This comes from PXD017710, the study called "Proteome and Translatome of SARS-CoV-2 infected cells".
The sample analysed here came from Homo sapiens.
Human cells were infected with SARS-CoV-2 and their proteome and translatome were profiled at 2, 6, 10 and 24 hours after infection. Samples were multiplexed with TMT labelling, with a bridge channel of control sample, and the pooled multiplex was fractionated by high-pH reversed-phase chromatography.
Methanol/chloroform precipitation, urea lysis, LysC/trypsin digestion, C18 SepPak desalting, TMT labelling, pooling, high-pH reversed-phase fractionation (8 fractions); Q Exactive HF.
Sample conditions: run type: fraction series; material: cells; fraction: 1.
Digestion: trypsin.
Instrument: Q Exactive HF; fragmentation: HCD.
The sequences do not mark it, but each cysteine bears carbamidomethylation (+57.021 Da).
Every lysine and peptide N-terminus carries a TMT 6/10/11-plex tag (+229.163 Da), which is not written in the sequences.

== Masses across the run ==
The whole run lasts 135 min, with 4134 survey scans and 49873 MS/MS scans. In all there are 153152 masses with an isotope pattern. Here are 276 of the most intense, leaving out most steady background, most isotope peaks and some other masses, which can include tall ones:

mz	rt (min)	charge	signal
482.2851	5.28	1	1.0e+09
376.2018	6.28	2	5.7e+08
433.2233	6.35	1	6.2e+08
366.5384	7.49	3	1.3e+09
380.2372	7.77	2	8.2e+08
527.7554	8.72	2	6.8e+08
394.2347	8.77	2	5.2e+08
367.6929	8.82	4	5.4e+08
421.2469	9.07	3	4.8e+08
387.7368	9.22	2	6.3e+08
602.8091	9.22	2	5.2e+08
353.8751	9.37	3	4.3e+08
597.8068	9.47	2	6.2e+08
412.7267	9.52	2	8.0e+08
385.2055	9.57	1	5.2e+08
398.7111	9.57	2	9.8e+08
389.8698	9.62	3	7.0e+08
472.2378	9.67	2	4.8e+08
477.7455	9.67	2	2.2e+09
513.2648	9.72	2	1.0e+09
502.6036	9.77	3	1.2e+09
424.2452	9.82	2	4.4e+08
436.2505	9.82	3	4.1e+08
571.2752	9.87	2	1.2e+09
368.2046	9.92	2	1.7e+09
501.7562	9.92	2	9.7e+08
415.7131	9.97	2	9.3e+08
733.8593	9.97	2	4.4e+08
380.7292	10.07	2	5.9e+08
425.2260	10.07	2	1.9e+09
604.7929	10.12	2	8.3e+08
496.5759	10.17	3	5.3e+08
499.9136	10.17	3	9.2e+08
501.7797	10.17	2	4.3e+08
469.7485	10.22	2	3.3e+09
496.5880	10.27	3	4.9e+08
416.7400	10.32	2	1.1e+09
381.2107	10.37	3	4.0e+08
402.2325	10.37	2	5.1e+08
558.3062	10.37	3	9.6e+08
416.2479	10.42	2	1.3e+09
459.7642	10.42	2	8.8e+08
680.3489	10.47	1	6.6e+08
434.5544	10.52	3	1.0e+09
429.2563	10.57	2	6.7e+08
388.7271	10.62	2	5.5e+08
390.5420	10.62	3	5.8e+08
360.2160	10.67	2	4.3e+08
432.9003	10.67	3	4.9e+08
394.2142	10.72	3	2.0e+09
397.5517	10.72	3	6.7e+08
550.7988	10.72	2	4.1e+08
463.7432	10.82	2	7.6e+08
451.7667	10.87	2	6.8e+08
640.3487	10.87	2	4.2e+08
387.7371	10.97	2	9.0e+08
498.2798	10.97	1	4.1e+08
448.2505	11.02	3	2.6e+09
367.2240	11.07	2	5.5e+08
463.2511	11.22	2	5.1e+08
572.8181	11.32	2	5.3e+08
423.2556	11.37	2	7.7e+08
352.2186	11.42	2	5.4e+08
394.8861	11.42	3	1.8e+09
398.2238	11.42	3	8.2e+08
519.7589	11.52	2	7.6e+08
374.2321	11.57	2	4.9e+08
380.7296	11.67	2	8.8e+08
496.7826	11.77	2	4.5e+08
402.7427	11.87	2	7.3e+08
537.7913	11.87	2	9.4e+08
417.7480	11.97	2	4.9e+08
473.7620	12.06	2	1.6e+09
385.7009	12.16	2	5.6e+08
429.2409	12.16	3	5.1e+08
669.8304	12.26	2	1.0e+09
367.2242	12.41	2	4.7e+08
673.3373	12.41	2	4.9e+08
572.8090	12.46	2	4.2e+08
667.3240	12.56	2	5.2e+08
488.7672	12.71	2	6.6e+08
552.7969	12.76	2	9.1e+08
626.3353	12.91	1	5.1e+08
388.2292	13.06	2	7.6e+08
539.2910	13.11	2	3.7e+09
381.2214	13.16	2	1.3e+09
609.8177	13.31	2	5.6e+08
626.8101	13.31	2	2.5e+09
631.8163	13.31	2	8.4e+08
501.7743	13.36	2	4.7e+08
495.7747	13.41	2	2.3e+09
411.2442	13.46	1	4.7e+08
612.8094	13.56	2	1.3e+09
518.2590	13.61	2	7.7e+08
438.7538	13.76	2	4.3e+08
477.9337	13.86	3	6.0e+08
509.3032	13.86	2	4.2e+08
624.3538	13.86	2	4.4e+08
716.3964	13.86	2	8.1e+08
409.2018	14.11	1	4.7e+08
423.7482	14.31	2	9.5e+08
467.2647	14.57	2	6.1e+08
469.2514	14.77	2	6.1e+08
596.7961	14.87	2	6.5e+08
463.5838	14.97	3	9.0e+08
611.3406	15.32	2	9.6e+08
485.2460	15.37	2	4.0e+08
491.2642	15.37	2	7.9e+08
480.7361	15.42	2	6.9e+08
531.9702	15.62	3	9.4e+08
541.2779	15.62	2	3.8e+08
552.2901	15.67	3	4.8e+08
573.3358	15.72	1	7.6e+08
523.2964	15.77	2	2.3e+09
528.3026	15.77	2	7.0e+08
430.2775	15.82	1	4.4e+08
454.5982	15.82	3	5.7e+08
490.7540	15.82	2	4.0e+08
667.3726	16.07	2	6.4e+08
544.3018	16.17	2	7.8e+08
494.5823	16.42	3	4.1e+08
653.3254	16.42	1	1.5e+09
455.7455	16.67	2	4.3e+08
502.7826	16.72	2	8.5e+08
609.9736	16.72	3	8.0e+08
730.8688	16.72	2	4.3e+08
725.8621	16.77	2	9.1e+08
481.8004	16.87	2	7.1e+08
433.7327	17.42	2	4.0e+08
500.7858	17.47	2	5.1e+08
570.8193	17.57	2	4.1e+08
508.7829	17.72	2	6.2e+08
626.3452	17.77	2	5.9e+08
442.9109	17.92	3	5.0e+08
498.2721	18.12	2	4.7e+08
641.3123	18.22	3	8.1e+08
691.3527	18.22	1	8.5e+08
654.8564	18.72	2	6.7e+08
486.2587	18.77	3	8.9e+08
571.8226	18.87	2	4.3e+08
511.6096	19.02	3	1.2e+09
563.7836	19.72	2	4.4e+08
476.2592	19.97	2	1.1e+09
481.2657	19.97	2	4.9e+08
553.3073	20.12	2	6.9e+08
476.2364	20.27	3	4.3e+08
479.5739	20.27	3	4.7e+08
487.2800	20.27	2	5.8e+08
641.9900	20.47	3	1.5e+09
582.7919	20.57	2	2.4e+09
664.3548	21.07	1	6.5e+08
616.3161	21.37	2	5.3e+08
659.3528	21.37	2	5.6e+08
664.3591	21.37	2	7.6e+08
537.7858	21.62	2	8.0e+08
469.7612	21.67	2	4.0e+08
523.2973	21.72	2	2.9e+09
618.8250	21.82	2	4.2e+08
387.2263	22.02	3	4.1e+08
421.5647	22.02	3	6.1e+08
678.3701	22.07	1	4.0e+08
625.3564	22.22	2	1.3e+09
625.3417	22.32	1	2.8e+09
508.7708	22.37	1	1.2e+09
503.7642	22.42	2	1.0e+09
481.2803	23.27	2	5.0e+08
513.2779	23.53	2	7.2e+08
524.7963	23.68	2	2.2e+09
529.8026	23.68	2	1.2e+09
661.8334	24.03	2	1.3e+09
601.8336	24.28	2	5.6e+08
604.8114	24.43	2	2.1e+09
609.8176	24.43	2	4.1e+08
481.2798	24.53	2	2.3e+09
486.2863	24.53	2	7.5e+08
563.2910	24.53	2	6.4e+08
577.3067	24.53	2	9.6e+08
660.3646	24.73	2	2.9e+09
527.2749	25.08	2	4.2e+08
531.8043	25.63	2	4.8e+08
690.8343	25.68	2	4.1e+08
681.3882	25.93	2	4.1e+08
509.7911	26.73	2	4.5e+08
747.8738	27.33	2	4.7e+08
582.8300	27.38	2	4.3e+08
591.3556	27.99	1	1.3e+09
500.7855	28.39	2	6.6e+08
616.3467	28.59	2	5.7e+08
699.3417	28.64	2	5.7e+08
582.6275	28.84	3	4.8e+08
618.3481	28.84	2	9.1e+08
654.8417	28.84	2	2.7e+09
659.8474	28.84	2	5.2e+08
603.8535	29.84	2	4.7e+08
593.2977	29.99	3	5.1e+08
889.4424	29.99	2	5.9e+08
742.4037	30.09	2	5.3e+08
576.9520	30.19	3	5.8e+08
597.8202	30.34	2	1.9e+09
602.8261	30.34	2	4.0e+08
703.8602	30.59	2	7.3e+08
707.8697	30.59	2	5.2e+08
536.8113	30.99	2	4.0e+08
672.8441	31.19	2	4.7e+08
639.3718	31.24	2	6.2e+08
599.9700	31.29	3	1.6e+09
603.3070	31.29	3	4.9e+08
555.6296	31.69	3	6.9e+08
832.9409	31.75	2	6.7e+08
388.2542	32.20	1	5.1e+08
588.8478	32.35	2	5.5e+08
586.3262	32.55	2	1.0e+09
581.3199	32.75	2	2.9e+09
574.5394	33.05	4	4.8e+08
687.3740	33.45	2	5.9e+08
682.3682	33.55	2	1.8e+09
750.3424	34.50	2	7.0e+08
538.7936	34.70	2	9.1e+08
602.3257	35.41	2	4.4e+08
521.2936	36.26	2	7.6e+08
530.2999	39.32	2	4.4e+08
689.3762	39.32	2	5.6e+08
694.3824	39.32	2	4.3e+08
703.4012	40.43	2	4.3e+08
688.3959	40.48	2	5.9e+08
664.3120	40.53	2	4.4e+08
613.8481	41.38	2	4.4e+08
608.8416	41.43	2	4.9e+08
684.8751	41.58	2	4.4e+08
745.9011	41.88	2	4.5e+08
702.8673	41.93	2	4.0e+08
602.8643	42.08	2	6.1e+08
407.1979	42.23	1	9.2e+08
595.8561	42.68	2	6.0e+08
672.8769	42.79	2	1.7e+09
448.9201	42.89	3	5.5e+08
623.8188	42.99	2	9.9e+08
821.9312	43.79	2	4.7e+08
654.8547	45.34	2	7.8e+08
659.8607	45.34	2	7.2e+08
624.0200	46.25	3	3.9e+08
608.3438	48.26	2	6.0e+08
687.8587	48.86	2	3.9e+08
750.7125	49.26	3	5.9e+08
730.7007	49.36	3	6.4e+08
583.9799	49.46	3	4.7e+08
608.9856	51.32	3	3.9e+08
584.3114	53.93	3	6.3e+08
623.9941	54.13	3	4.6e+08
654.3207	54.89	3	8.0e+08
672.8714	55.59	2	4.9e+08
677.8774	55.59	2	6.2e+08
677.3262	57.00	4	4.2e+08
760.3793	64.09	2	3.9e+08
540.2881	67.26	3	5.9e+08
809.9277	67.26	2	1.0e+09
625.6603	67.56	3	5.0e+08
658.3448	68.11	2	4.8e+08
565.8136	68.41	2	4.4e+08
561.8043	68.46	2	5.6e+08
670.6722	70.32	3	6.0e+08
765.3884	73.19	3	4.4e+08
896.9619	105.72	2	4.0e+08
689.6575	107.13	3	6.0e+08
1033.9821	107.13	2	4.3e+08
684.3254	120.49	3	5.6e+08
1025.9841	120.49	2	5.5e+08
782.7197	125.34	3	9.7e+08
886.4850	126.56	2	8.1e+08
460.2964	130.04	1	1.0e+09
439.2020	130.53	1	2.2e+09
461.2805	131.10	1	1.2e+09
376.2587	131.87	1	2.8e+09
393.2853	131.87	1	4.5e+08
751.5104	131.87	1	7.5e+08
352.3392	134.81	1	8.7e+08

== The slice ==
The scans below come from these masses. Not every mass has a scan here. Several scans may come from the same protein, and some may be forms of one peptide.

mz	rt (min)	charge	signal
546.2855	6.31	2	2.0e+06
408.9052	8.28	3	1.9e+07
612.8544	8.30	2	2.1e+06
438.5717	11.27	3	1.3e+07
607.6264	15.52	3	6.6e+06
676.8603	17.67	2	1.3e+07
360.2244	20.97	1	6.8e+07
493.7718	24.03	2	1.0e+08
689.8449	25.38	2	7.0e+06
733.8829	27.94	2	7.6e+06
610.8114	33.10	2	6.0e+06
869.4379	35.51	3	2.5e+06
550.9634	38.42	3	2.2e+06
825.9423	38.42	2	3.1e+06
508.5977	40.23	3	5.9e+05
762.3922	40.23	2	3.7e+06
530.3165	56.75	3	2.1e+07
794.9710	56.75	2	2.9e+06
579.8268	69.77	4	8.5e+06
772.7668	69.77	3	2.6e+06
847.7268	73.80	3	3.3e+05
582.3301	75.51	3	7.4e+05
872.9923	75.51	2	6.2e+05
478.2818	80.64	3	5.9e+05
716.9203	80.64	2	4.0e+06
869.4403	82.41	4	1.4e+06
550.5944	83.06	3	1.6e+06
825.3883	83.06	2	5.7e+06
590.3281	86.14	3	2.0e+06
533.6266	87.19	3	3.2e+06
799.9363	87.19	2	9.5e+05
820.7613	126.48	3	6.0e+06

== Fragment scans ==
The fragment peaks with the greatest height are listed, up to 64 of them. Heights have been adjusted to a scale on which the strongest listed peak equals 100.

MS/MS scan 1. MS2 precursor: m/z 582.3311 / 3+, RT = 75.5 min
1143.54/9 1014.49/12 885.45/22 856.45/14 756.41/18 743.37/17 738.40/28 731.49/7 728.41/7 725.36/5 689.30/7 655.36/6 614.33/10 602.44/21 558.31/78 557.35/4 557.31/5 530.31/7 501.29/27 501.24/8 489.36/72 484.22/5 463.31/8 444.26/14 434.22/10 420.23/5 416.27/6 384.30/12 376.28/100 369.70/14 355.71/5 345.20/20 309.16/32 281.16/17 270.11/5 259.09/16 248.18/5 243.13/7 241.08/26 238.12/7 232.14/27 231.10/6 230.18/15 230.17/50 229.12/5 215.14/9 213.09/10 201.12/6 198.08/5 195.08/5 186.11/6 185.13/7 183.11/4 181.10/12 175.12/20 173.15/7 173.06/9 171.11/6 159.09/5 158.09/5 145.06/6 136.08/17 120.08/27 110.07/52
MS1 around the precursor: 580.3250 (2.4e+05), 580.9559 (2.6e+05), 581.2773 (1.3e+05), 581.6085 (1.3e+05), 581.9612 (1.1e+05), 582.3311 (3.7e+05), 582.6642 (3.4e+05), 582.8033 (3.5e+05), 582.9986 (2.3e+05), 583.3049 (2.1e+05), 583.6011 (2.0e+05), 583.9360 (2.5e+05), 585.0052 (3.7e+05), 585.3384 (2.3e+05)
First choice: DVGGPTEEELLK
Confidence in the match: confident, 99%
Protein: BTB/POZ domain-containing protein KCTD3 (KCTD3, Q9Y597)
Assignments: 213.09: TE-18 internal; 215.14: EL-28 internal; 230.17: tag ion; 231.10: TE internal; 241.08: EE-18 internal; 243.13: EL internal; 259.09: EE internal; 345.20: b1; 376.28: y1; 416.27: a2; 444.26: b2; 489.36: y2; 501.29: b3; 530.31: a4; 558.31: b4; 602.44: y3; 655.36: b5; 728.41: a6; 731.49: y4; 738.40: b6-18; 756.41: b6; 885.45: b7; 1014.49: b8; 1143.54: b9

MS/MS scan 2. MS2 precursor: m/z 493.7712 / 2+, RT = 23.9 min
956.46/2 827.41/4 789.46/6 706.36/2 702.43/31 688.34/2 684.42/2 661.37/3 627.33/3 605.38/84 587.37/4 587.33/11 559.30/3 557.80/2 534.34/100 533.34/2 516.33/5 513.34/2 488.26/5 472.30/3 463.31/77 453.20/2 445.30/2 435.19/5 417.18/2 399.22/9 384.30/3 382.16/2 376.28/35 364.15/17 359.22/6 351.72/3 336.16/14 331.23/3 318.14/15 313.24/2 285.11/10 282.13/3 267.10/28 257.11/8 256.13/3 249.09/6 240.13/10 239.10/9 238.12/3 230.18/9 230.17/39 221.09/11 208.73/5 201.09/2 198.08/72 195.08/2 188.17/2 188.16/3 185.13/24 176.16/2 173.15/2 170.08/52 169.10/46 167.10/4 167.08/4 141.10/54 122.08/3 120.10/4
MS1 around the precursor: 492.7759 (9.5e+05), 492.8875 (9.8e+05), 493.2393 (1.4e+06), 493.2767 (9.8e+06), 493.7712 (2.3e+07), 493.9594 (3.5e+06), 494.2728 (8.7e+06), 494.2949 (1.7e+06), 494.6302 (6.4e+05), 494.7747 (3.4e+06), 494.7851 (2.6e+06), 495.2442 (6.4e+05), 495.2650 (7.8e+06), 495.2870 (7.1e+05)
First choice: no confident match

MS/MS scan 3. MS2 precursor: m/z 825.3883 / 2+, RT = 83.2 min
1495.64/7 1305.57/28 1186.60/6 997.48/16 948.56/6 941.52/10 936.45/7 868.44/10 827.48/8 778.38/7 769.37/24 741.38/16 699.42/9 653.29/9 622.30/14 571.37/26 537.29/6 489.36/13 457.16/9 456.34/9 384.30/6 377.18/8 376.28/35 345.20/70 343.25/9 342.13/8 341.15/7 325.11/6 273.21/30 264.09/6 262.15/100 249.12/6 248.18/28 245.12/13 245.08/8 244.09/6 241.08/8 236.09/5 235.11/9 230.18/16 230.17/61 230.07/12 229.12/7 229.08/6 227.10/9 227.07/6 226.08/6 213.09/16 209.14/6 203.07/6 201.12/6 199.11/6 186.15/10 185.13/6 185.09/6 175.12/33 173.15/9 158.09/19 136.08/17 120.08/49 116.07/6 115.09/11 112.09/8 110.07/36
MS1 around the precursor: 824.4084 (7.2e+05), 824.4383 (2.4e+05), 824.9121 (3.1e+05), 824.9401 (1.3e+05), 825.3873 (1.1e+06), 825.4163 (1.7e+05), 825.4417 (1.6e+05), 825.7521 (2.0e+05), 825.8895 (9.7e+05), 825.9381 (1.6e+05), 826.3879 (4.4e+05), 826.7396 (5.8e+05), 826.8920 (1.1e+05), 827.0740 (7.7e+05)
First choice: N[Deamidated]GYGFVEFEDSR
Confidence in the match: confident, 99%
Protein: Serine/arginine-rich splicing factor 6 (SRSF6, Q13247)
Assignments: 112.09: immonium R-17; 120.08: immonium F; 136.08: immonium Y; 158.09: y1-17; 175.12: y1; 201.12: VE-28 internal; 203.07: DS internal; 227.07: ED-18 internal; 229.12: VE internal; 230.17: tag ion; 245.08: ED internal; 245.12: y2-17; 262.15: y2; 345.20: b1; 377.18: y3; 537.29: a3; 622.30: b4; 653.29: y5; 741.38: a5; 769.37: b5; 868.44: b6; 997.48: b7; 1305.57: y11

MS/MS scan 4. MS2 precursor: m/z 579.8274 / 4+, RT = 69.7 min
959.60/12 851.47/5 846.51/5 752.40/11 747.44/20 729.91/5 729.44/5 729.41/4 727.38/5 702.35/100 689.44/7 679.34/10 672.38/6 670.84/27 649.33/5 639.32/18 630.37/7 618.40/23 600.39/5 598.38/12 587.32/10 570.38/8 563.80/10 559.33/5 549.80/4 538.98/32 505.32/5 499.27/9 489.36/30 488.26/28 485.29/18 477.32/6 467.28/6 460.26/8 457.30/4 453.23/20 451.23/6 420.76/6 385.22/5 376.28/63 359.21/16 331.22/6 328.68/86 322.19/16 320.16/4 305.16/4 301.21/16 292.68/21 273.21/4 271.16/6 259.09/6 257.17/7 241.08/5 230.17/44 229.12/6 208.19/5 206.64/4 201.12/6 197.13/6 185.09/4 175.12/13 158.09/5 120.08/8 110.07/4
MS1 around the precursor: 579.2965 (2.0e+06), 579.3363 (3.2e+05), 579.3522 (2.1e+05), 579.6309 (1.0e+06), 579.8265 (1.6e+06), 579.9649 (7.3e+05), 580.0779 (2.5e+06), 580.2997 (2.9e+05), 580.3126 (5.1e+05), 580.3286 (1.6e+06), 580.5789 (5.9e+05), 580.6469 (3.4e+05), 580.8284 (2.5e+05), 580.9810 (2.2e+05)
First choice: EEVDVRREDLVEEIK
Confidence in the match: confident, 99%
Protein: Histidine--tRNA ligase, cytoplasmic (HARS1, P12081)
Assignments: 201.12: EV-28 internal; 229.12: EV internal; 230.17: tag ion; 241.08: EE-18 internal; 259.09: EE internal; 331.22: a1; 359.21: b1; 376.28: y1; 453.23: b9^3+; 460.26: a2; 488.26: b2; 489.36: y2; 538.98: y11^3+; 559.33: a3; 587.32: b3; 600.39: y3-18; 618.40: y3; 670.84: b9-17^2+; 679.34: b9^2+; 702.35: b4; 727.38: b10-17^2+; 729.44: y4-18; 747.44: y4; 846.51: y5; 959.60: y6

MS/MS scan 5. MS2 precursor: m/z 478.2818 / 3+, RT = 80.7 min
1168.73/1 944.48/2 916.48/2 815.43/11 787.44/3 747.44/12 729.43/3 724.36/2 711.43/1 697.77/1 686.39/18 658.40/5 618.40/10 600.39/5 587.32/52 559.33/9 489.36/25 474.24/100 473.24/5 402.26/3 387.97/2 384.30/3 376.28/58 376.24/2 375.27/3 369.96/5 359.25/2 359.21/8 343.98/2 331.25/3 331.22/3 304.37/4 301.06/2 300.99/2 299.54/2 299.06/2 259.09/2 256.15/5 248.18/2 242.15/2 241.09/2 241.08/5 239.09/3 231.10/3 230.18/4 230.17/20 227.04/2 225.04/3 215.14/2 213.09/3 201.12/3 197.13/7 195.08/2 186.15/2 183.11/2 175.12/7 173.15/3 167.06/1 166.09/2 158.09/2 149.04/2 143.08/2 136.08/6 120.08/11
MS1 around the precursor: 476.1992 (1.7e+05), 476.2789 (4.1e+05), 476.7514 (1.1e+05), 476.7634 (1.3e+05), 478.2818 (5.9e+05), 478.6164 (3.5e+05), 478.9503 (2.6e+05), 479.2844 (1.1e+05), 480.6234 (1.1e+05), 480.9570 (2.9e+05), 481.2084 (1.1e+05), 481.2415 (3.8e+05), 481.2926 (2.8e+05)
Against scan 4, the neutral mass is about 883.46 Da lighter. Recurring here: scan 4's b1, y1, y2, y3 and y4.
First choice: EDLVEEIK
Confidence in the match: confident, 99%
Protein: Histidine--tRNA ligase, cytoplasmic (HARS1, P12081)
Assignments: 230.17: tag ion; 231.10: EE-28 internal; 241.08: EE-18 internal; 259.09: EE internal; 331.22: a1; 359.21: b1; 359.25: y1-17; 376.28: y1; 474.24: b2; 489.36: y2; 559.33: a3; 587.32: b3; 600.39: y3-18; 618.40: y3; 658.40: a4; 686.39: b4; 729.43: y4-18; 747.44: y4; 787.44: a5; 815.43: b5; 916.48: a6; 944.48: b6

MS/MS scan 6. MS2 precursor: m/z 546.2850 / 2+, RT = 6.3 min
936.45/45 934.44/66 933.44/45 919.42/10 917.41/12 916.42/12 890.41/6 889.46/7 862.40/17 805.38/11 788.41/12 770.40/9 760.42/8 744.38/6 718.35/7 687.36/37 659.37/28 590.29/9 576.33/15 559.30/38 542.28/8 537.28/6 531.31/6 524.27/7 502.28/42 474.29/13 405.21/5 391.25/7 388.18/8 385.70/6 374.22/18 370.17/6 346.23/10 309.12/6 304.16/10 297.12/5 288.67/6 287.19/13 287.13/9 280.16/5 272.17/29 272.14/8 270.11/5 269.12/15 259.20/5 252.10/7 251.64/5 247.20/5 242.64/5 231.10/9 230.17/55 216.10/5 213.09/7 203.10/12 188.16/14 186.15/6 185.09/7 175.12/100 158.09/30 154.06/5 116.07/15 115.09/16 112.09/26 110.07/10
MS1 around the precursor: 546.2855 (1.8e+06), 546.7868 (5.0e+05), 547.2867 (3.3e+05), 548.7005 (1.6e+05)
First choice: GSQGQTER
Confidence in the match: confident, 99%
Protein: Sialate O-acetylesterase (SIAE, Q9HAT2)
Assignments: 112.09: immonium R-17; 158.09: y1-17; 175.12: y1; 203.10: TE-28 internal; 213.09: TE-18 internal; 216.10: SQ internal; 230.17: tag ion; 231.10: TE internal; 259.20: a1; 287.13: y2-17; 287.19: b1; 304.16: y2; 346.23: a2; 374.22: b2; 388.18: y3-17; 405.21: y3; 474.29: a3; 502.28: b3; 531.31: a4; 537.28: precursor-18^2+; 542.28: b4-17; 559.30: b4; 590.29: y5; 659.37: a5; 687.36: b5; 718.35: y6; 760.42: a6; 770.40: b6-18; 788.41: b6; 805.38: y7

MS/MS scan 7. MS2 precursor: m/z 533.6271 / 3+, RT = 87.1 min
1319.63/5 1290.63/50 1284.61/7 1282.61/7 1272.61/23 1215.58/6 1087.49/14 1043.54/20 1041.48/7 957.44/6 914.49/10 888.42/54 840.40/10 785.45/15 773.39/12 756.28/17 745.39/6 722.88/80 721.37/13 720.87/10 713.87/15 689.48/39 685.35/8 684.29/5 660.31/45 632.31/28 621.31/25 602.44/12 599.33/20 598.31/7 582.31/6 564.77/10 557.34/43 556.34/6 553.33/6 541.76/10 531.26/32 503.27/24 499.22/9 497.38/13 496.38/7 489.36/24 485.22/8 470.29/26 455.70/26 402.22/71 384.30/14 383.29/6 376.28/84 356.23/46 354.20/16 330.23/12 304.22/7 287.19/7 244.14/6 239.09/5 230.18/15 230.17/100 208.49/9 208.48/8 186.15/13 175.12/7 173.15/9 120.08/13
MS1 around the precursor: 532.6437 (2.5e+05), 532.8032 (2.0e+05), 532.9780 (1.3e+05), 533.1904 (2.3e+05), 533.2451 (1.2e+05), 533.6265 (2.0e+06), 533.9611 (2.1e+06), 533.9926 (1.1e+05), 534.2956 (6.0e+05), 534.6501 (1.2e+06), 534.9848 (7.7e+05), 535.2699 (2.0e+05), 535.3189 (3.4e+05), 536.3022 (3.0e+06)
First choice: GDEELDSLIK and a sodium ion in place of a proton (+21.982 Da), position not fixed by the fragments
Confidence in the match: probable, 90%
Protein: Histone H2A.Z (H2AZ1, P0C0S5) (or a close relative)
Assignments: 230.17: tag ion; 287.19: b1; 376.28: y1; 402.22: b2; 470.29: y6^2+; 489.36: y2; 503.27: a3; 531.26: b3; 599.33: y8^2+; 602.44: y3; 632.31: a4; 660.31: b4; 689.48: y4; 745.39: a5; 773.39: b5

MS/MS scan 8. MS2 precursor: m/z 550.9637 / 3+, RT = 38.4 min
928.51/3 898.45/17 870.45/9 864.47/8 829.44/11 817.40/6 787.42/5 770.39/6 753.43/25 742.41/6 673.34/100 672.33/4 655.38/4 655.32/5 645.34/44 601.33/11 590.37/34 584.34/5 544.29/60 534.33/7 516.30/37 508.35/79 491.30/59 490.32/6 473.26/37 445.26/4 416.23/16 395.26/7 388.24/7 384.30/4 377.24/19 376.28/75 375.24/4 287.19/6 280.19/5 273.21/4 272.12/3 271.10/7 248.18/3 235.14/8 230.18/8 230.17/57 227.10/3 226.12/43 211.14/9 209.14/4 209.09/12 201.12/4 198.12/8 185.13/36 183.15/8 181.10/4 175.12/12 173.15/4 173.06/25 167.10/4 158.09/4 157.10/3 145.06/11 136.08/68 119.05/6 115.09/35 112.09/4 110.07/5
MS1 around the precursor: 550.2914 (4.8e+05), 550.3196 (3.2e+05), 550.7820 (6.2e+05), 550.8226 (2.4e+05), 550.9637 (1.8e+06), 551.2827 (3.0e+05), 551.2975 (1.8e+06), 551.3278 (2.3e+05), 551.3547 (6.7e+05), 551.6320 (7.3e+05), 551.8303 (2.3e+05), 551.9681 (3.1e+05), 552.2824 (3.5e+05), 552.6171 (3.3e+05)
First choice: GEGAEPQYVDK
Confidence in the match: confident, 99%
Protein: Fructosamine-3-kinase (FN3K, Q9H479)
Assignments: 136.08: immonium Y; 198.12: PQ-28 internal; 209.09: EP-18 internal; 226.12: PQ internal; 227.10: EP internal; 230.17: tag ion; 287.19: b1; 376.28: y1; 388.24: a2; 416.23: b2; 445.26: a3; 473.26: b3; 491.30: y2; 516.30: a4; 544.29: b4; 590.37: y3; 645.34: a5; 655.32: b5-18; 673.34: b5; 753.43: y4; 770.39: b6; 864.47: y5-17; 870.45: a7; 898.45: b7

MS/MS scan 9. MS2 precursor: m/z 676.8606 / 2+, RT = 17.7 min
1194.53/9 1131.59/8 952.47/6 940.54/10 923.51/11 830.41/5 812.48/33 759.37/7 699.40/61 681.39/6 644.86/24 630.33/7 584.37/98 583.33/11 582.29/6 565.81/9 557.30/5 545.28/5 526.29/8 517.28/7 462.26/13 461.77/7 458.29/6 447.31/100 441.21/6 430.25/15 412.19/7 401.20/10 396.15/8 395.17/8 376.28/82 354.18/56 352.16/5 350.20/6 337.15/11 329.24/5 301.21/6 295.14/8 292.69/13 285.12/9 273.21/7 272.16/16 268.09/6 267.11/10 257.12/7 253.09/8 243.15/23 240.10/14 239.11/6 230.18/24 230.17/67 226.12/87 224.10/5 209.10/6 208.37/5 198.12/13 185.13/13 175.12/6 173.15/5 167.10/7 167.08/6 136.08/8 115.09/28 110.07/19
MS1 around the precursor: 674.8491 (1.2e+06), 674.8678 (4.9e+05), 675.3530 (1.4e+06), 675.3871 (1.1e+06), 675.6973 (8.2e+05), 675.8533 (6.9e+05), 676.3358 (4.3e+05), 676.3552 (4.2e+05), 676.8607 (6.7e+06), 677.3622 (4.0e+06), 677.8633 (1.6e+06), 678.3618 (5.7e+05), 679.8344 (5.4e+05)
First choice: AEAEEAM[Oxidation]K
Confidence in the match: probable, 90%
Protein: Laminin subunit gamma-2 (LAMC2, Q13753)
Assignments: 230.17: tag ion; 273.21: a1; 301.21: b1; 376.28: y1; 430.25: b2; 630.33: b4; 644.86: precursor-64^2+; 759.37: b5; 830.41: b6

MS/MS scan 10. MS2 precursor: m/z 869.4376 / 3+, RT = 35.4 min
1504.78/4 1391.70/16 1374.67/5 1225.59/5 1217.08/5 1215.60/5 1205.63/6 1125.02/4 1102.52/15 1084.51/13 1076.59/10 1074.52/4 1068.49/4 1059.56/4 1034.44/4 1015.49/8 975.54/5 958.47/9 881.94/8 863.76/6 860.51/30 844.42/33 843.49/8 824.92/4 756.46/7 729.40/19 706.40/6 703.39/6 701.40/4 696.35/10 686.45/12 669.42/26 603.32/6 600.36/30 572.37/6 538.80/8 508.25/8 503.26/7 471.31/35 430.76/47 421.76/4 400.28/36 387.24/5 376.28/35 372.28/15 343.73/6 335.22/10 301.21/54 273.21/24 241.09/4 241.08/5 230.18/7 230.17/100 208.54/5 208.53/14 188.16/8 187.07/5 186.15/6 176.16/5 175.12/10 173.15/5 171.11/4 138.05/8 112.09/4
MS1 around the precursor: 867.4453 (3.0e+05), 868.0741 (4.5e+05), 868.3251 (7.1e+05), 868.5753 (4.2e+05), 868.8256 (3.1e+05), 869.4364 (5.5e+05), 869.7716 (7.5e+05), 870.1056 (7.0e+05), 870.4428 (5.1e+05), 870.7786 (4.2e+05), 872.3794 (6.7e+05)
First choice: AVAEEDNGSIGEETDSSPGRK
Confidence in the match: confident, 99%
Protein: Stromal interaction molecule 1 (STIM1, Q13586)
Assignments: 112.09: immonium R-17; 171.11: VA internal; 187.07: GE internal; 230.17: tag ion; 273.21: a1; 301.21: b1; 335.22: y4-17^2+; 343.73: y4^2+; 372.28: a2; 376.28: y1; 387.24: y5^2+; 400.28: b2; 421.76: y6-18^2+; 430.76: y6^2+; 471.31: b3; 538.80: y8^2+; 572.37: y3-17; 600.36: b4; 603.32: y9^2+; 669.42: y4-17; 686.45: y4; 696.35: y11^2+; 701.40: a5; 729.40: b5; 756.46: y5-17; 824.92: y14^2+; 843.49: y6-17; 844.42: b6; 860.51: y6; 863.76: precursor-17^3+; 881.94: y15^2+; 958.47: b7; 975.54: y7; 1015.49: b8; 1059.56: y8-17; 1068.49: y18^2+; 1074.52: a9; 1076.59: y8; 1084.51: b9-18; 1102.52: b9; 1205.63: y9; 1215.60: b10; 1374.67: y11-17; 1391.70: y11; 1504.78: y12

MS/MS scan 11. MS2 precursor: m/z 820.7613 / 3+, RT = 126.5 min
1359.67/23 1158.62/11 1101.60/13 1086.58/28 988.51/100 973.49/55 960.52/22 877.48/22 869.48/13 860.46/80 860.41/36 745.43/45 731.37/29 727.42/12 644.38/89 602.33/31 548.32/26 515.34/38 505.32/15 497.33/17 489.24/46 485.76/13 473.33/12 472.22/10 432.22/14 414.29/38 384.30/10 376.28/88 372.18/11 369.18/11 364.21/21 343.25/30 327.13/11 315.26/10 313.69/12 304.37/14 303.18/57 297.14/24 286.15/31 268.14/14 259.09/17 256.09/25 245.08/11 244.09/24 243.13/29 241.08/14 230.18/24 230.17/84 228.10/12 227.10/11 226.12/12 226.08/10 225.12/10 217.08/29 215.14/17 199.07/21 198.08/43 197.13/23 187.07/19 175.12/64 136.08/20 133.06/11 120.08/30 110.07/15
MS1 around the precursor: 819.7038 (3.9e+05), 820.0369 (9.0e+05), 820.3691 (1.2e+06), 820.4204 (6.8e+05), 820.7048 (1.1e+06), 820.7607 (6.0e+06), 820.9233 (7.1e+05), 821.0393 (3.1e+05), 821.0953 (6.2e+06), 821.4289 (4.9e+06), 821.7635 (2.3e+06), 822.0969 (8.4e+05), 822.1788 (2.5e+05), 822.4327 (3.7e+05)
First choice: IATETDQIGSEIIEELGEQR
Confidence in the match: confident, 99%
Protein: Vesicle transport through interaction with t-SNAREs homolog 1B (VTI1B, Q9UEU0)
Assignments: 175.12: y1; 187.07: GE internal; 199.07: TD-18 internal; 215.14: EI-28 internal; 217.08: TD internal; 225.12: EI-18 internal; 230.17: tag ion; 241.08: EE-18 internal; 243.13: EI internal; 244.09: DQ internal; 259.09: EE internal; 286.15: y2-17; 303.18: y2; 315.26: a1; 343.25: b1; 372.18: IEE internal; 414.29: b2; 432.22: y3; 472.22: y4-17; 489.24: y4; 497.33: b3-18; 515.34: b3; 602.33: y5; 644.38: b4; 727.42: b5-18; 731.37: y6; 745.43: b5; 860.41: y7; 860.46: b6; 960.52: a7; 973.49: y8; 988.51: b7; 1086.58: y9; 1101.60: b8; 1158.62: b9; 1359.67: y12

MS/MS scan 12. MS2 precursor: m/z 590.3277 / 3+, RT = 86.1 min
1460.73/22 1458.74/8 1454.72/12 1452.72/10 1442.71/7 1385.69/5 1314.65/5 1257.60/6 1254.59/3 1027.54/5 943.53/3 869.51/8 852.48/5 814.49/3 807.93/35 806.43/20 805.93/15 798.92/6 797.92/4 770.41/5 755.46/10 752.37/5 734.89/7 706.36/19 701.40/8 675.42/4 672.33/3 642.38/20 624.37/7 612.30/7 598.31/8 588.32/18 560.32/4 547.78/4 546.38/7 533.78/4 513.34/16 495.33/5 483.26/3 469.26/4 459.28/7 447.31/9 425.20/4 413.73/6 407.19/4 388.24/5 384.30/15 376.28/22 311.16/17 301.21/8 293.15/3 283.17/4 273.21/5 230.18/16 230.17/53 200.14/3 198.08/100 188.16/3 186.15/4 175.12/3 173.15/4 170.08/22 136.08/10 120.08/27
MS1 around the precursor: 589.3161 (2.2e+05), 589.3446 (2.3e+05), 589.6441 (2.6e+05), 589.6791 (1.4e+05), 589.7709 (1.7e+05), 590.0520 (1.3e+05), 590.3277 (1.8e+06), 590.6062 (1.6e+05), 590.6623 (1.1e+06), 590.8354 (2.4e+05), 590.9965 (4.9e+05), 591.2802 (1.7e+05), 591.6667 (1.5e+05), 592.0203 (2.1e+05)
First choice: ASAELIEEEVAK, carrying a sodium ion in place of a proton (+21.982 Da) at an undetermined site
Confidence in the match: probable, 90%
Protein: Histidine--tRNA ligase, cytoplasmic (HARS1, P12081)
Assignments: 230.17: tag ion; 273.21: a1; 301.21: b1; 376.28: y1; 388.24: b2; 413.73: y5^2+; 447.31: y2; 459.28: b3; 546.38: y3; 560.32: a4; 588.32: b4; 675.42: y4; 701.40: b5; 734.89: y11^2+; 814.49: b6; 943.53: b7

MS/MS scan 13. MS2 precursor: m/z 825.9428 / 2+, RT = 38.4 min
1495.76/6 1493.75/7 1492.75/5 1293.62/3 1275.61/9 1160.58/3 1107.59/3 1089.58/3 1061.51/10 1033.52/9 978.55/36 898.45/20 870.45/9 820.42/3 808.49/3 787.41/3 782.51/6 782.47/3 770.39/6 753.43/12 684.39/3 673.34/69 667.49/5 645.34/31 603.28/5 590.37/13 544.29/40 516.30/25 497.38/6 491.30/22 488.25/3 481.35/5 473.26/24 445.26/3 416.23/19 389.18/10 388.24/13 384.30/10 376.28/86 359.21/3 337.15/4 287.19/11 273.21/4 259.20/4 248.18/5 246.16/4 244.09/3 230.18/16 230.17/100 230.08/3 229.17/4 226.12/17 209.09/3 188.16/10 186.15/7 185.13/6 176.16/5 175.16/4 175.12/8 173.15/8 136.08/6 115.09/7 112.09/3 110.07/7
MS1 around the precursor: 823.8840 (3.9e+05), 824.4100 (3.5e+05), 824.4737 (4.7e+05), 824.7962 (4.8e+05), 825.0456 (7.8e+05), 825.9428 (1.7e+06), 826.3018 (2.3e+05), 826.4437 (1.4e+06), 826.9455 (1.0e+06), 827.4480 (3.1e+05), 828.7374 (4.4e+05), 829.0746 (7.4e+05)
Same neutral mass as scan 8, at another charge and at about the same time. Recurring here: that scan's b4, b5, b6, b7, y1, y2, y3 and y4.
First choice: GEGAEPQYVDK
Confidence in the match: confident, 99%
Protein: Fructosamine-3-kinase (FN3K, Q9H479)
Assignments: 136.08: immonium Y; 226.12: PQ internal; 230.17: tag ion; 259.20: a1; 287.19: b1; 376.28: y1; 388.24: a2; 389.18: PQY internal; 416.23: b2; 445.26: a3; 473.26: b3; 488.25: PQYV internal; 491.30: y2; 516.30: a4; 544.29: b4; 590.37: y3; 603.28: PQYVD internal; 645.34: a5; 673.34: b5; 753.43: y4; 770.39: b6; 870.45: a7; 898.45: b7; 978.55: y6; 1033.52: a8; 1061.51: b8; 1089.58: y7-18; 1107.59: y7; 1160.58: b9; 1275.61: b10

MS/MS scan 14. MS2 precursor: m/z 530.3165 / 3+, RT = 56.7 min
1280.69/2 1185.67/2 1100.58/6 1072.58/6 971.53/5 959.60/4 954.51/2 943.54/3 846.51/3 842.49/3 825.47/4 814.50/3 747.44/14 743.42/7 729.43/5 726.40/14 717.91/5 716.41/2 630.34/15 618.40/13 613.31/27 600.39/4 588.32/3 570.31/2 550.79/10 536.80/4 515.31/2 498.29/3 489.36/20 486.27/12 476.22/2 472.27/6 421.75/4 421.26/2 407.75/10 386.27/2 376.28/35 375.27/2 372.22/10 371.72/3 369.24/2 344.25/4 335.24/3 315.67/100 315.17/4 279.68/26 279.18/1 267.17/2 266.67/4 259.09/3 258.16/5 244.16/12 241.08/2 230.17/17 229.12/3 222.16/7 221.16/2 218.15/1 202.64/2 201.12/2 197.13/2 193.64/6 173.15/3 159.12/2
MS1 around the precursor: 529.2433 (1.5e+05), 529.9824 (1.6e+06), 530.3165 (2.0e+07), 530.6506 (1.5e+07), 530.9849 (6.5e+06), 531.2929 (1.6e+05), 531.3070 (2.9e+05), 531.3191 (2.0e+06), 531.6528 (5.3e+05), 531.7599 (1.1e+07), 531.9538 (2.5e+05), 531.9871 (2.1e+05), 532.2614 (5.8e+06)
Against scan 5, the neutral mass is about 156.10 Da heavier. The peaks in common include scan 5's y1, y2, y3 and y4. Shifted by that mass: scan 5's b1 to 515.31 (b2 here), b2 to 630.34 (b3 here), b3 to 743.42 (b4 here), b4 to 842.49 (b5 here), b5 to 971.53 (b6 here).
First choice: REDLVEEIK
Confidence in the match: confident, 99%
Protein: Histidine--tRNA ligase, cytoplasmic (HARS1, P12081)
Assignments: 193.64: b1^2+; 201.12: DL-28 internal; 229.12: DL internal; 230.17: tag ion; 241.08: EE-18 internal; 258.16: b2^2+; 259.09: EE internal; 315.67: b3^2+; 372.22: b4^2+; 376.28: y1; 386.27: b1; 421.75: b5^2+; 486.27: b6^2+; 489.36: y2; 498.29: b2-17; 515.31: b2; 550.79: b7^2+; 600.39: y3-18; 613.31: b3-17; 618.40: y3; 630.34: b3; 726.40: b4-17; 729.43: y4-18; 743.42: b4; 747.44: y4; 814.50: a5; 825.47: b5-17; 842.49: b5; 846.51: y5; 943.54: a6; 954.51: b6-17; 959.60: y6; 971.53: b6; 1072.58: a7; 1100.58: b7

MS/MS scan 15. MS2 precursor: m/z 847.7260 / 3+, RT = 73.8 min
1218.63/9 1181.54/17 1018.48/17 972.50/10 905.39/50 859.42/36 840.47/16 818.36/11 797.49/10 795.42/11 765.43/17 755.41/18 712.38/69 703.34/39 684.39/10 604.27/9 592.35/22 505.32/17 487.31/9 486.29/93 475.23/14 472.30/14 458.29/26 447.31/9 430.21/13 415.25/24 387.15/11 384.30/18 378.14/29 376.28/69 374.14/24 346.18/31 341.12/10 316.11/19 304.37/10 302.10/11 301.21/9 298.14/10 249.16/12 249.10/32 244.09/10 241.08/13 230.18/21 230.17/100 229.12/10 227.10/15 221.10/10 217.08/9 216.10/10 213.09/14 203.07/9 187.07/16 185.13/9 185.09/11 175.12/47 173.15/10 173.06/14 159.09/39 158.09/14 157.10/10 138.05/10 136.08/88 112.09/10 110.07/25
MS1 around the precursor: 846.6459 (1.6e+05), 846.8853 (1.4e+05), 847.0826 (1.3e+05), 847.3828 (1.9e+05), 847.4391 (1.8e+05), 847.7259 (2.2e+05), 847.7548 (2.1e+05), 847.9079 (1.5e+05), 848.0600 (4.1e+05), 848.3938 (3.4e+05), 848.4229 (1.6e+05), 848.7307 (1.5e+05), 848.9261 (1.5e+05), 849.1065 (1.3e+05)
First choice: ANAPEM[Oxidation]LSDGEYISDVEEGNR
Confidence in the match: confident, 99%
Protein: a variant or close relative of Ankyrin-3 (ANK3, Q12955)
Assignments: 112.09: immonium R-17; 136.08: immonium Y; 158.09: y1-17; 173.06: DG internal; 175.12: y1; 187.07: GE internal; 203.07: SD internal; 227.10: PE internal; 229.12: VE internal; 230.17: tag ion; 298.14: APE internal; 301.21: b1; 302.10: DGE internal; 316.11: EEG internal; 346.18: y3; 374.14: PEM[Oxidation] internal; 415.25: b2; 458.29: a3; 475.23: y4; 486.29: b3; 604.27: y5; 684.39: a5; 703.34: y6; 712.38: b5; 795.42: b6-64; 818.36: y7; 859.42: b6; 905.39: y8; 972.50: b7; 1018.48: y9; 1181.54: y10

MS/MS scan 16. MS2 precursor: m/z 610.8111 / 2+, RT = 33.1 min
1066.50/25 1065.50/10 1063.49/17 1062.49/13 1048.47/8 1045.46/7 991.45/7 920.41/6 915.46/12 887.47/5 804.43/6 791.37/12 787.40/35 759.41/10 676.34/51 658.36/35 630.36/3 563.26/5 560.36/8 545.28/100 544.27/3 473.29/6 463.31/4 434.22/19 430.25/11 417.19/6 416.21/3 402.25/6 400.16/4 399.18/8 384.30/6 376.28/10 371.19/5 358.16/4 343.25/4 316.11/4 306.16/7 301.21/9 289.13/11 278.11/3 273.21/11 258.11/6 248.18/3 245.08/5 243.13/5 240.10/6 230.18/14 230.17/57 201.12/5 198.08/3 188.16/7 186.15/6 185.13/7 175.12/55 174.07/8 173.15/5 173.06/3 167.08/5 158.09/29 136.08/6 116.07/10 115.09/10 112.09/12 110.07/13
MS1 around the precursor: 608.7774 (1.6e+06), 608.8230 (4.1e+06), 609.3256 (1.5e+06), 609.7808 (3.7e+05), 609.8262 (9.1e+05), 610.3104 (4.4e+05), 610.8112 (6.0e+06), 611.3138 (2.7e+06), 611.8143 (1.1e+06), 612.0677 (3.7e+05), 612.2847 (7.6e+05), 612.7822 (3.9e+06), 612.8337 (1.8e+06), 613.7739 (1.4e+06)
First choice: AEDIEQMR
Confidence in the match: confident, 99%
Protein: TBC1 domain family member 9B (TBC1D9B, Q66K14)
Assignments: 112.09: immonium R-17; 158.09: y1-17; 175.12: y1; 230.17: tag ion; 240.10: EQ-18 internal; 243.13: IE internal; 245.08: ED internal; 258.11: EQ internal; 273.21: a1; 289.13: y2-17; 301.21: b1; 306.16: y2; 358.16: EDI internal; 371.19: IEQ internal; 402.25: a2; 416.21: y3-18; 417.19: y3-17; 430.25: b2; 434.22: y3; 545.28: b3; 563.26: y4; 630.36: a4; 658.36: b4; 676.34: y5; 759.41: a5; 787.40: b5; 791.37: y6; 887.47: a6; 915.46: b6; 920.41: y7

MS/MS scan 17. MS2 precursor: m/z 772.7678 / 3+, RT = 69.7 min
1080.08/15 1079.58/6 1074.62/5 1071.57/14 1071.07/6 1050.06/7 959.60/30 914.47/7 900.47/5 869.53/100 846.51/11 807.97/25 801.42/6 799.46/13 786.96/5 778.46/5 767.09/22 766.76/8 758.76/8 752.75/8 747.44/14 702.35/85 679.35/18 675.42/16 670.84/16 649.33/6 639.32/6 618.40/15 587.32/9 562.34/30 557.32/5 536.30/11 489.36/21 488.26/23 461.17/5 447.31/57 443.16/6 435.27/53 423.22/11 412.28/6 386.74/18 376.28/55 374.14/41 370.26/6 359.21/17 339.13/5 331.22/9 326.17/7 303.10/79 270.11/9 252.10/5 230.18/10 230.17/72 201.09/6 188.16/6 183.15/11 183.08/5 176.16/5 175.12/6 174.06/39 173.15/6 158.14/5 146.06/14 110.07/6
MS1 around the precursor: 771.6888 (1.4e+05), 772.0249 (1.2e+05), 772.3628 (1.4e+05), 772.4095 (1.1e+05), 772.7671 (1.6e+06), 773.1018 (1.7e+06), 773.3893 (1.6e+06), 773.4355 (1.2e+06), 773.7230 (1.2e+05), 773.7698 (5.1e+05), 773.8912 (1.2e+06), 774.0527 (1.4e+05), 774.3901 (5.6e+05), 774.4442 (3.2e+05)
Same neutral mass as scan 4, in a different charge state and at about the same time. The peaks in common include scan 4's b4, b9^2+, y1, y2, y3, y4, y5 and y6.
First choice: EEVDVRREDLVEEIK
Confidence in the match: confident, 99%
Protein: Histidine--tRNA ligase, cytoplasmic (HARS1, P12081)
Assignments: 230.17: tag ion; 331.22: a1; 359.21: b1; 376.28: y1; 412.28: VRR internal; 488.26: b2; 489.36: y2; 557.32: b7^2+; 587.32: b3; 618.40: y3; 670.84: b9-17^2+; 679.35: b9^2+; 702.35: b4; 747.44: y4; 766.76: precursor-18^3+; 767.09: precursor-17^3+; 799.46: y11-17^2+; 801.42: b5; 807.97: y11^2+; 846.51: y5; 914.47: b13^2+; 959.60: y6; 1074.62: y7

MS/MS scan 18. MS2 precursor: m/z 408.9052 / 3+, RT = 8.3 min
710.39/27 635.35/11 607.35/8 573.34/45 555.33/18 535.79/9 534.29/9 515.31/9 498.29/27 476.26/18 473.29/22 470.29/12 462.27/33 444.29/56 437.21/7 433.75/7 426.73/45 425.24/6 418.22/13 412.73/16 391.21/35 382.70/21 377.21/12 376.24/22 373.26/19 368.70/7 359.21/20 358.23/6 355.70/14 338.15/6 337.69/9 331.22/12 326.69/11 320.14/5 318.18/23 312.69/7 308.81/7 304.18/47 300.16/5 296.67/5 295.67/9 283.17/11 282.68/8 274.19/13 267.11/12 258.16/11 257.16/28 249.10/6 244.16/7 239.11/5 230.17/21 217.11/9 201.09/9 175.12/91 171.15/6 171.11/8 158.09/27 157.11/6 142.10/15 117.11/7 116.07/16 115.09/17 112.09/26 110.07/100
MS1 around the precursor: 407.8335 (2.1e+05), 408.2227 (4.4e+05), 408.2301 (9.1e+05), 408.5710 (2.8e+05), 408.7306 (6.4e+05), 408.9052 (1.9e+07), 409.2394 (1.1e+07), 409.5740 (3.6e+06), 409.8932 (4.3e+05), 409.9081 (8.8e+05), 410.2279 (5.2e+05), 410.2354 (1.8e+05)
First choice: ERHEAVVR
Confidence in the match: confident, 99%
Protein: Ensconsin (MAP7, Q14244)
Assignments: 110.07: immonium H; 112.09: immonium R-17; 157.11: y1-18; 158.09: y1-17; 171.11: AV internal; 175.12: y1; 201.09: EA internal; 230.17: tag ion; 239.11: HE-28 internal; 249.10: HE-18 internal; 257.16: y2-17; 258.16: b2^2+; 267.11: HE internal; 274.19: y2; 300.16: EAV internal; 318.18: b3-17^2+; 320.14: HEA-18 internal; 326.69: b3^2+; 331.22: a1; 338.15: HEA internal; 355.70: y6^2+; 359.21: b1; 373.26: y3; 382.70: b4-17^2+; 391.21: b4^2+; 418.22: b5-17^2+; 425.24: y7-17^2+; 426.73: b5^2+; 433.75: y7^2+; 437.21: HEAV internal; 444.29: y4; 476.26: b6^2+; 498.29: b2-17; 515.31: b2; 555.33: y5-18; 573.34: y5; 635.35: b3-17; 710.39: y6

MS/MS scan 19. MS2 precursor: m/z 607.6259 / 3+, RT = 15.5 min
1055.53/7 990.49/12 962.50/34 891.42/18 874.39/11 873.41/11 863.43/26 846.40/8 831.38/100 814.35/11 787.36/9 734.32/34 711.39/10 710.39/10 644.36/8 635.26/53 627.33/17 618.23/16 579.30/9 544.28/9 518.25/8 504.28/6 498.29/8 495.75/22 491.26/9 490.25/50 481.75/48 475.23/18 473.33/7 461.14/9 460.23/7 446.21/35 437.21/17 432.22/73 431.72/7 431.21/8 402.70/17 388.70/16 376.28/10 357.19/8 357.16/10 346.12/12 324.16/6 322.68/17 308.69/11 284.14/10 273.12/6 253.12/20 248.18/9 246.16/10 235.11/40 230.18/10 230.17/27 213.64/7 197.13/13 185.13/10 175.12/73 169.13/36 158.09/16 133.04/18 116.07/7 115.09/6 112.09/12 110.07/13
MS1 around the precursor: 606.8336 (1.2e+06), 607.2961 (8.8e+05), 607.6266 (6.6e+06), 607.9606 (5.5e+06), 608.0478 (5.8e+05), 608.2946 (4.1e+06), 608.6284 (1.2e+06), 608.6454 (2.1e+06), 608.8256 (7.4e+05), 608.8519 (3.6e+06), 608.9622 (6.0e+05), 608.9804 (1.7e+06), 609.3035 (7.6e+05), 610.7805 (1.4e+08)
First choice: REECSVPVCGQDR
Confidence in the match: confident, 99%
Protein: Prothrombin (F2, P00735, Bos taurus), a common contaminant
Assignments: 112.09: immonium R-17; 133.04: immonium C(cam); 158.09: y1-17; 169.13: VP-28 internal; 175.12: y1; 197.13: VP internal; 230.17: tag ion; 273.12: y2-17; 322.68: b3^2+; 346.12: CGQ internal; 357.16: PVC internal; 402.70: b4^2+; 437.21: b5-18^2+; 446.21: b5^2+; 461.14: CGQD internal; 475.23: y4; 495.75: b6^2+; 498.29: b2-17; 544.28: b7^2+; 618.23: y5-17; 627.33: b3-17; 635.26: y5; 644.36: b3; 734.32: y6; 787.36: b4-17; 814.35: y7-17; 831.38: y7; 863.43: a5; 873.41: b5-18; 874.39: b5-17; 891.42: b5; 962.50: a6; 990.49: b6

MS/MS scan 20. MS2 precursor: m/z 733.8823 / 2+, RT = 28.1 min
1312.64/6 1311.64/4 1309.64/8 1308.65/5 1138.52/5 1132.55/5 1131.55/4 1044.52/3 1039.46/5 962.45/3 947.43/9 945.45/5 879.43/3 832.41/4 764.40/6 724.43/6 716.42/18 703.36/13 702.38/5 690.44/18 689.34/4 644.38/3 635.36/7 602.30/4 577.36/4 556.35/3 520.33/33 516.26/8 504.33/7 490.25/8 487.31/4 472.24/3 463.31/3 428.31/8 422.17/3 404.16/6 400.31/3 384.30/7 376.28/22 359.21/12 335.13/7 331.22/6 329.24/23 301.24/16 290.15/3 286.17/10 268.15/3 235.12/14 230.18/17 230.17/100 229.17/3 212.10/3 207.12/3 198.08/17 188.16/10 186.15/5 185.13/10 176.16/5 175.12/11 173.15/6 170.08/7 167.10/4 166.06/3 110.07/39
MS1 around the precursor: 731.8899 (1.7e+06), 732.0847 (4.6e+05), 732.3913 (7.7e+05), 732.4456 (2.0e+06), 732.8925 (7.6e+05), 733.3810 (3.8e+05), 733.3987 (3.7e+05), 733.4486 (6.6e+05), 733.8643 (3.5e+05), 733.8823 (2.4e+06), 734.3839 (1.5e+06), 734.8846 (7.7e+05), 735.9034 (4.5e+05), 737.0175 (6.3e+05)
First choice: no peptide assigned

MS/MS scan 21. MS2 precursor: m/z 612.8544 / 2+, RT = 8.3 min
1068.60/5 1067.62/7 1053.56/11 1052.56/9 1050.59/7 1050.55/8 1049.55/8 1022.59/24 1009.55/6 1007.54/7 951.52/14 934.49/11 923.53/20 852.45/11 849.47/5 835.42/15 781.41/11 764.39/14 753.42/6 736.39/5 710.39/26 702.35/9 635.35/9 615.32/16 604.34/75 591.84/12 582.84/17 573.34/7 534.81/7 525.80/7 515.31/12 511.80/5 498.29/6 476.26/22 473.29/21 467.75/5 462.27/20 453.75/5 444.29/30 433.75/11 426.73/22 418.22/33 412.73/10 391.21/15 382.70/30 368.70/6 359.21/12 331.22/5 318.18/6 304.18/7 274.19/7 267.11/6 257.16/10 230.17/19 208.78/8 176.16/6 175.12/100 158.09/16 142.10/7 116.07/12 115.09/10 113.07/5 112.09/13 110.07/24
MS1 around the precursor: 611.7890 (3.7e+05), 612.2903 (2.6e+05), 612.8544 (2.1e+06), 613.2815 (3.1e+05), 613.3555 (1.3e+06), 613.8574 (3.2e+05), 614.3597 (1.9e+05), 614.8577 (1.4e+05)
The same neutral mass as scan 18, at another charge and at about the same time. Recurring here: scan 18's b5^2+, b6^2+, y1, y2, y4, y5, y6 and y7^2+.
First choice: ERHEAVVR
Confidence in the match: confident, 99%
Protein: Ensconsin (MAP7, Q14244)
Assignments: 110.07: immonium H; 112.09: immonium R-17; 158.09: y1-17; 175.12: y1; 230.17: tag ion; 257.16: y2-17; 267.11: HE internal; 274.19: y2; 331.22: a1; 359.21: b1; 382.70: b4-17^2+; 391.21: b4^2+; 418.22: b5-17^2+; 426.73: b5^2+; 433.75: y7^2+; 444.29: y4; 467.75: b6-17^2+; 476.26: b6^2+; 498.29: b2-17; 515.31: b2; 525.80: b7^2+; 573.34: y5; 604.34: precursor-17^2+; 635.35: b3-17; 710.39: y6; 753.42: a4; 764.39: b4-17; 781.41: b4; 835.42: b5-17; 849.47: y7-17; 852.45: b5; 923.53: a6; 934.49: b6-17; 951.52: b6; 1022.59: a7; 1050.59: b7

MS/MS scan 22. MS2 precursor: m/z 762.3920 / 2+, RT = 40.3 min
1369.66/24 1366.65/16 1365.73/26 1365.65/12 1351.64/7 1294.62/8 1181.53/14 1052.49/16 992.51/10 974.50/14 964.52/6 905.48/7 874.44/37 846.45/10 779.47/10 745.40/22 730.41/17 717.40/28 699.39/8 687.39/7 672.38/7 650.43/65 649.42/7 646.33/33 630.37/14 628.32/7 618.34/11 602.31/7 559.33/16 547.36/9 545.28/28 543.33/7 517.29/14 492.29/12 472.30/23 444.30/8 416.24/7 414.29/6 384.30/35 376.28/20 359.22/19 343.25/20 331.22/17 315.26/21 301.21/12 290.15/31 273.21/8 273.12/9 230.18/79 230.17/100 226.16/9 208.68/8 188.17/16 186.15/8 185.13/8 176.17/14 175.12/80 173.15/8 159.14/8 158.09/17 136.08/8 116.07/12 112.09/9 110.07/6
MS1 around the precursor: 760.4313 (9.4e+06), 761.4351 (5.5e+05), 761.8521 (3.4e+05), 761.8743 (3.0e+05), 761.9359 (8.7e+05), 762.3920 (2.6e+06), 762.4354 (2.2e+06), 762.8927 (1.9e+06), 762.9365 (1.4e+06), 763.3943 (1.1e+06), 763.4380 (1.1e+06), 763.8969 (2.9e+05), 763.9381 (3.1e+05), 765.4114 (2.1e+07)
First choice: LESASTSSLEDR
Confidence in the match: confident, 99%
Protein: Pre-mRNA-splicing factor CWC25 homolog (CWC25, Q9NXE8)
Assignments: 112.09: immonium R-17; 158.09: y1-17; 175.12: y1; 230.17: tag ion; 273.12: y2-17; 290.15: y2; 315.26: a1; 343.25: b1; 444.30: a2; 472.30: b2; 559.33: b3; 630.37: b4; 699.39: b5-18; 717.40: b5; 905.48: b7; 964.52: a8; 974.50: b8-18; 992.51: b8; 1052.49: y10; 1181.53: y11

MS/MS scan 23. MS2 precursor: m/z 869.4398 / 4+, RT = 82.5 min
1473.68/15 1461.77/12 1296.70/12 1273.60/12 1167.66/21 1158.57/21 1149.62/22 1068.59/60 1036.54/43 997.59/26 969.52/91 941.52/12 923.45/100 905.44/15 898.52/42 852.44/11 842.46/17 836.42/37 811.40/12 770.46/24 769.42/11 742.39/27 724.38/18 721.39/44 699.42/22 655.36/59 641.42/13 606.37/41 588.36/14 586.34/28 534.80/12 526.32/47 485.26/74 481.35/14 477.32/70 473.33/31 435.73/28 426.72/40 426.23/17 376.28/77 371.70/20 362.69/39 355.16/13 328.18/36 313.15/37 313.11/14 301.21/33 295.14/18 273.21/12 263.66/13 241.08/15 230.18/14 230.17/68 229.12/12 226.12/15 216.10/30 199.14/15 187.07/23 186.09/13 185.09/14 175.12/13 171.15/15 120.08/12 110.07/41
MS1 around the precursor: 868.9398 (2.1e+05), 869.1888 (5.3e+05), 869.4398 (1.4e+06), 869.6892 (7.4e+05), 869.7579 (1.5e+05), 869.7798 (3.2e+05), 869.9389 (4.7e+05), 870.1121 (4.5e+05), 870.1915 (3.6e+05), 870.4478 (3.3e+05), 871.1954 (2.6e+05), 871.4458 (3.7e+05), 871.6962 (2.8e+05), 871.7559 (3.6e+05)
First choice: APQESQVVVEGGSGEGQGSPSQLLSDDETK as its M+1 isotope
Confidence in the match: confident, 99%
Protein: TBC1 domain family member 9B (TBC1D9B, Q66K14)
Assignments: 171.15: VV-28 internal; 185.09: SP internal; 186.09: GQ internal; 187.07: EG internal; 199.14: VV internal; 216.10: SQ internal; 226.12: PQ internal; 229.12: VE internal; 230.17: tag ion; 273.21: a1; 295.14: PSQ-18 internal; 301.21: b1; 313.15: PSQ internal; 328.18: VVE internal; 355.16: PQE internal; 376.28: y1; 426.23: PSQL internal; 477.32: y2; 526.32: b3; 588.36: y3-18; 606.37: y3; 655.36: b4; 721.39: y4; 724.38: b5-18; 742.39: b5; 836.42: y5; 852.44: b6-18; 905.44: y6-18; 923.45: y6; 941.52: a7; 969.52: b7; 1036.54: y7; 1068.59: b8; 1149.62: y8; 1158.57: precursor^3+; 1167.66: b9; 1296.70: b10; 1461.77: y11

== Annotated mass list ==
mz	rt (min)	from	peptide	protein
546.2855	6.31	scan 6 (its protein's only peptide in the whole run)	GSQGQTER	SIAE (rests on one peptide)
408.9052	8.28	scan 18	ERHEAVVR	MAP7
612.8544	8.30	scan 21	ERHEAVVR	MAP7
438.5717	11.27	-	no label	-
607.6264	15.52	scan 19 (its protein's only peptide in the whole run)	REECSVPVCGQDR	F2 of Bos taurus, a contaminant (rests on one peptide)
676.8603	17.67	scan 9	AEAEEAM[Oxidation]K	LAMC2
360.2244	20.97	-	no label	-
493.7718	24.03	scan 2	no label	-
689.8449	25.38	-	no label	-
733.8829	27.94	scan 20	no label	-
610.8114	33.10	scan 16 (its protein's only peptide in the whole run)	AEDIEQMR	TBC1D9B (rests on one peptide)
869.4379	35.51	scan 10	AVAEEDNGSIGEETDSSPGRK	STIM1
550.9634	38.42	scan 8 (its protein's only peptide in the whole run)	GEGAEPQYVDK	FN3K (rests on one peptide)
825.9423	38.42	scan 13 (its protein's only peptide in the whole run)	GEGAEPQYVDK	FN3K (rests on one peptide)
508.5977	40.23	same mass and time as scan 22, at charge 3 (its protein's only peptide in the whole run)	LESASTSSLEDR	CWC25 (rests on one peptide)
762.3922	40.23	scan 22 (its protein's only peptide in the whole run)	LESASTSSLEDR	CWC25 (rests on one peptide)
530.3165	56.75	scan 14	REDLVEEIK	HARS1
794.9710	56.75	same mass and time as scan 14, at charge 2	REDLVEEIK	HARS1
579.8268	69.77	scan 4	EEVDVRREDLVEEIK	HARS1
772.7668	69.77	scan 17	EEVDVRREDLVEEIK	HARS1
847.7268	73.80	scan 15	ANAPEM[Oxidation]LSDGEYISDVEEGNR	a variant or close relative of ANK3
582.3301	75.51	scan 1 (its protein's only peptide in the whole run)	DVGGPTEEELLK	KCTD3 (rests on one peptide)
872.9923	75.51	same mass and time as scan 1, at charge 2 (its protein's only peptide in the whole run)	DVGGPTEEELLK	KCTD3 (rests on one peptide)
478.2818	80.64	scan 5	EDLVEEIK	HARS1
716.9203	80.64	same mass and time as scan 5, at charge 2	EDLVEEIK	HARS1
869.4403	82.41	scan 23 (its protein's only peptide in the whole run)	APQESQVVVEGGSGEGQGSPSQLLSDDETK as its M+1 isotope	TBC1D9B (rests on one peptide)
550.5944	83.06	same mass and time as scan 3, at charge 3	N[Deamidated]GYGFVEFEDSR	SRSF6
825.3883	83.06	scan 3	N[Deamidated]GYGFVEFEDSR	SRSF6
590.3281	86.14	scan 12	ASAELIEEEVAK plus a sodium ion in place of a proton (+21.982 Da), site not determined	HARS1
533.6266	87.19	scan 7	GDEELDSLIK with a sodium ion in place of a proton (+21.982 Da) (unlocalised)	H2AZ1 (or a close relative)
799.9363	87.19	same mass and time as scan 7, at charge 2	GDEELDSLIK with a sodium ion in place of a proton (+21.982 Da) (unlocalised)	H2AZ1 (or a close relative)
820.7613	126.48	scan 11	IATETDQIGSEIIEELGEQR	VTI1B

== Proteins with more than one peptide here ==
- Scans 4, 5, 12, 14 and 17: 4 peptides of Histidine--tRNA ligase, cytoplasmic (HARS1, P12081). These scans cover residues 26-37 and 485-499 of its 509 residues.
- Scans 16 and 23: 2 peptides of TBC1 domain family member 9B (TBC1D9B, Q66K14). These scans cover residues 779-786 and 1120-1149 of its 1250 residues.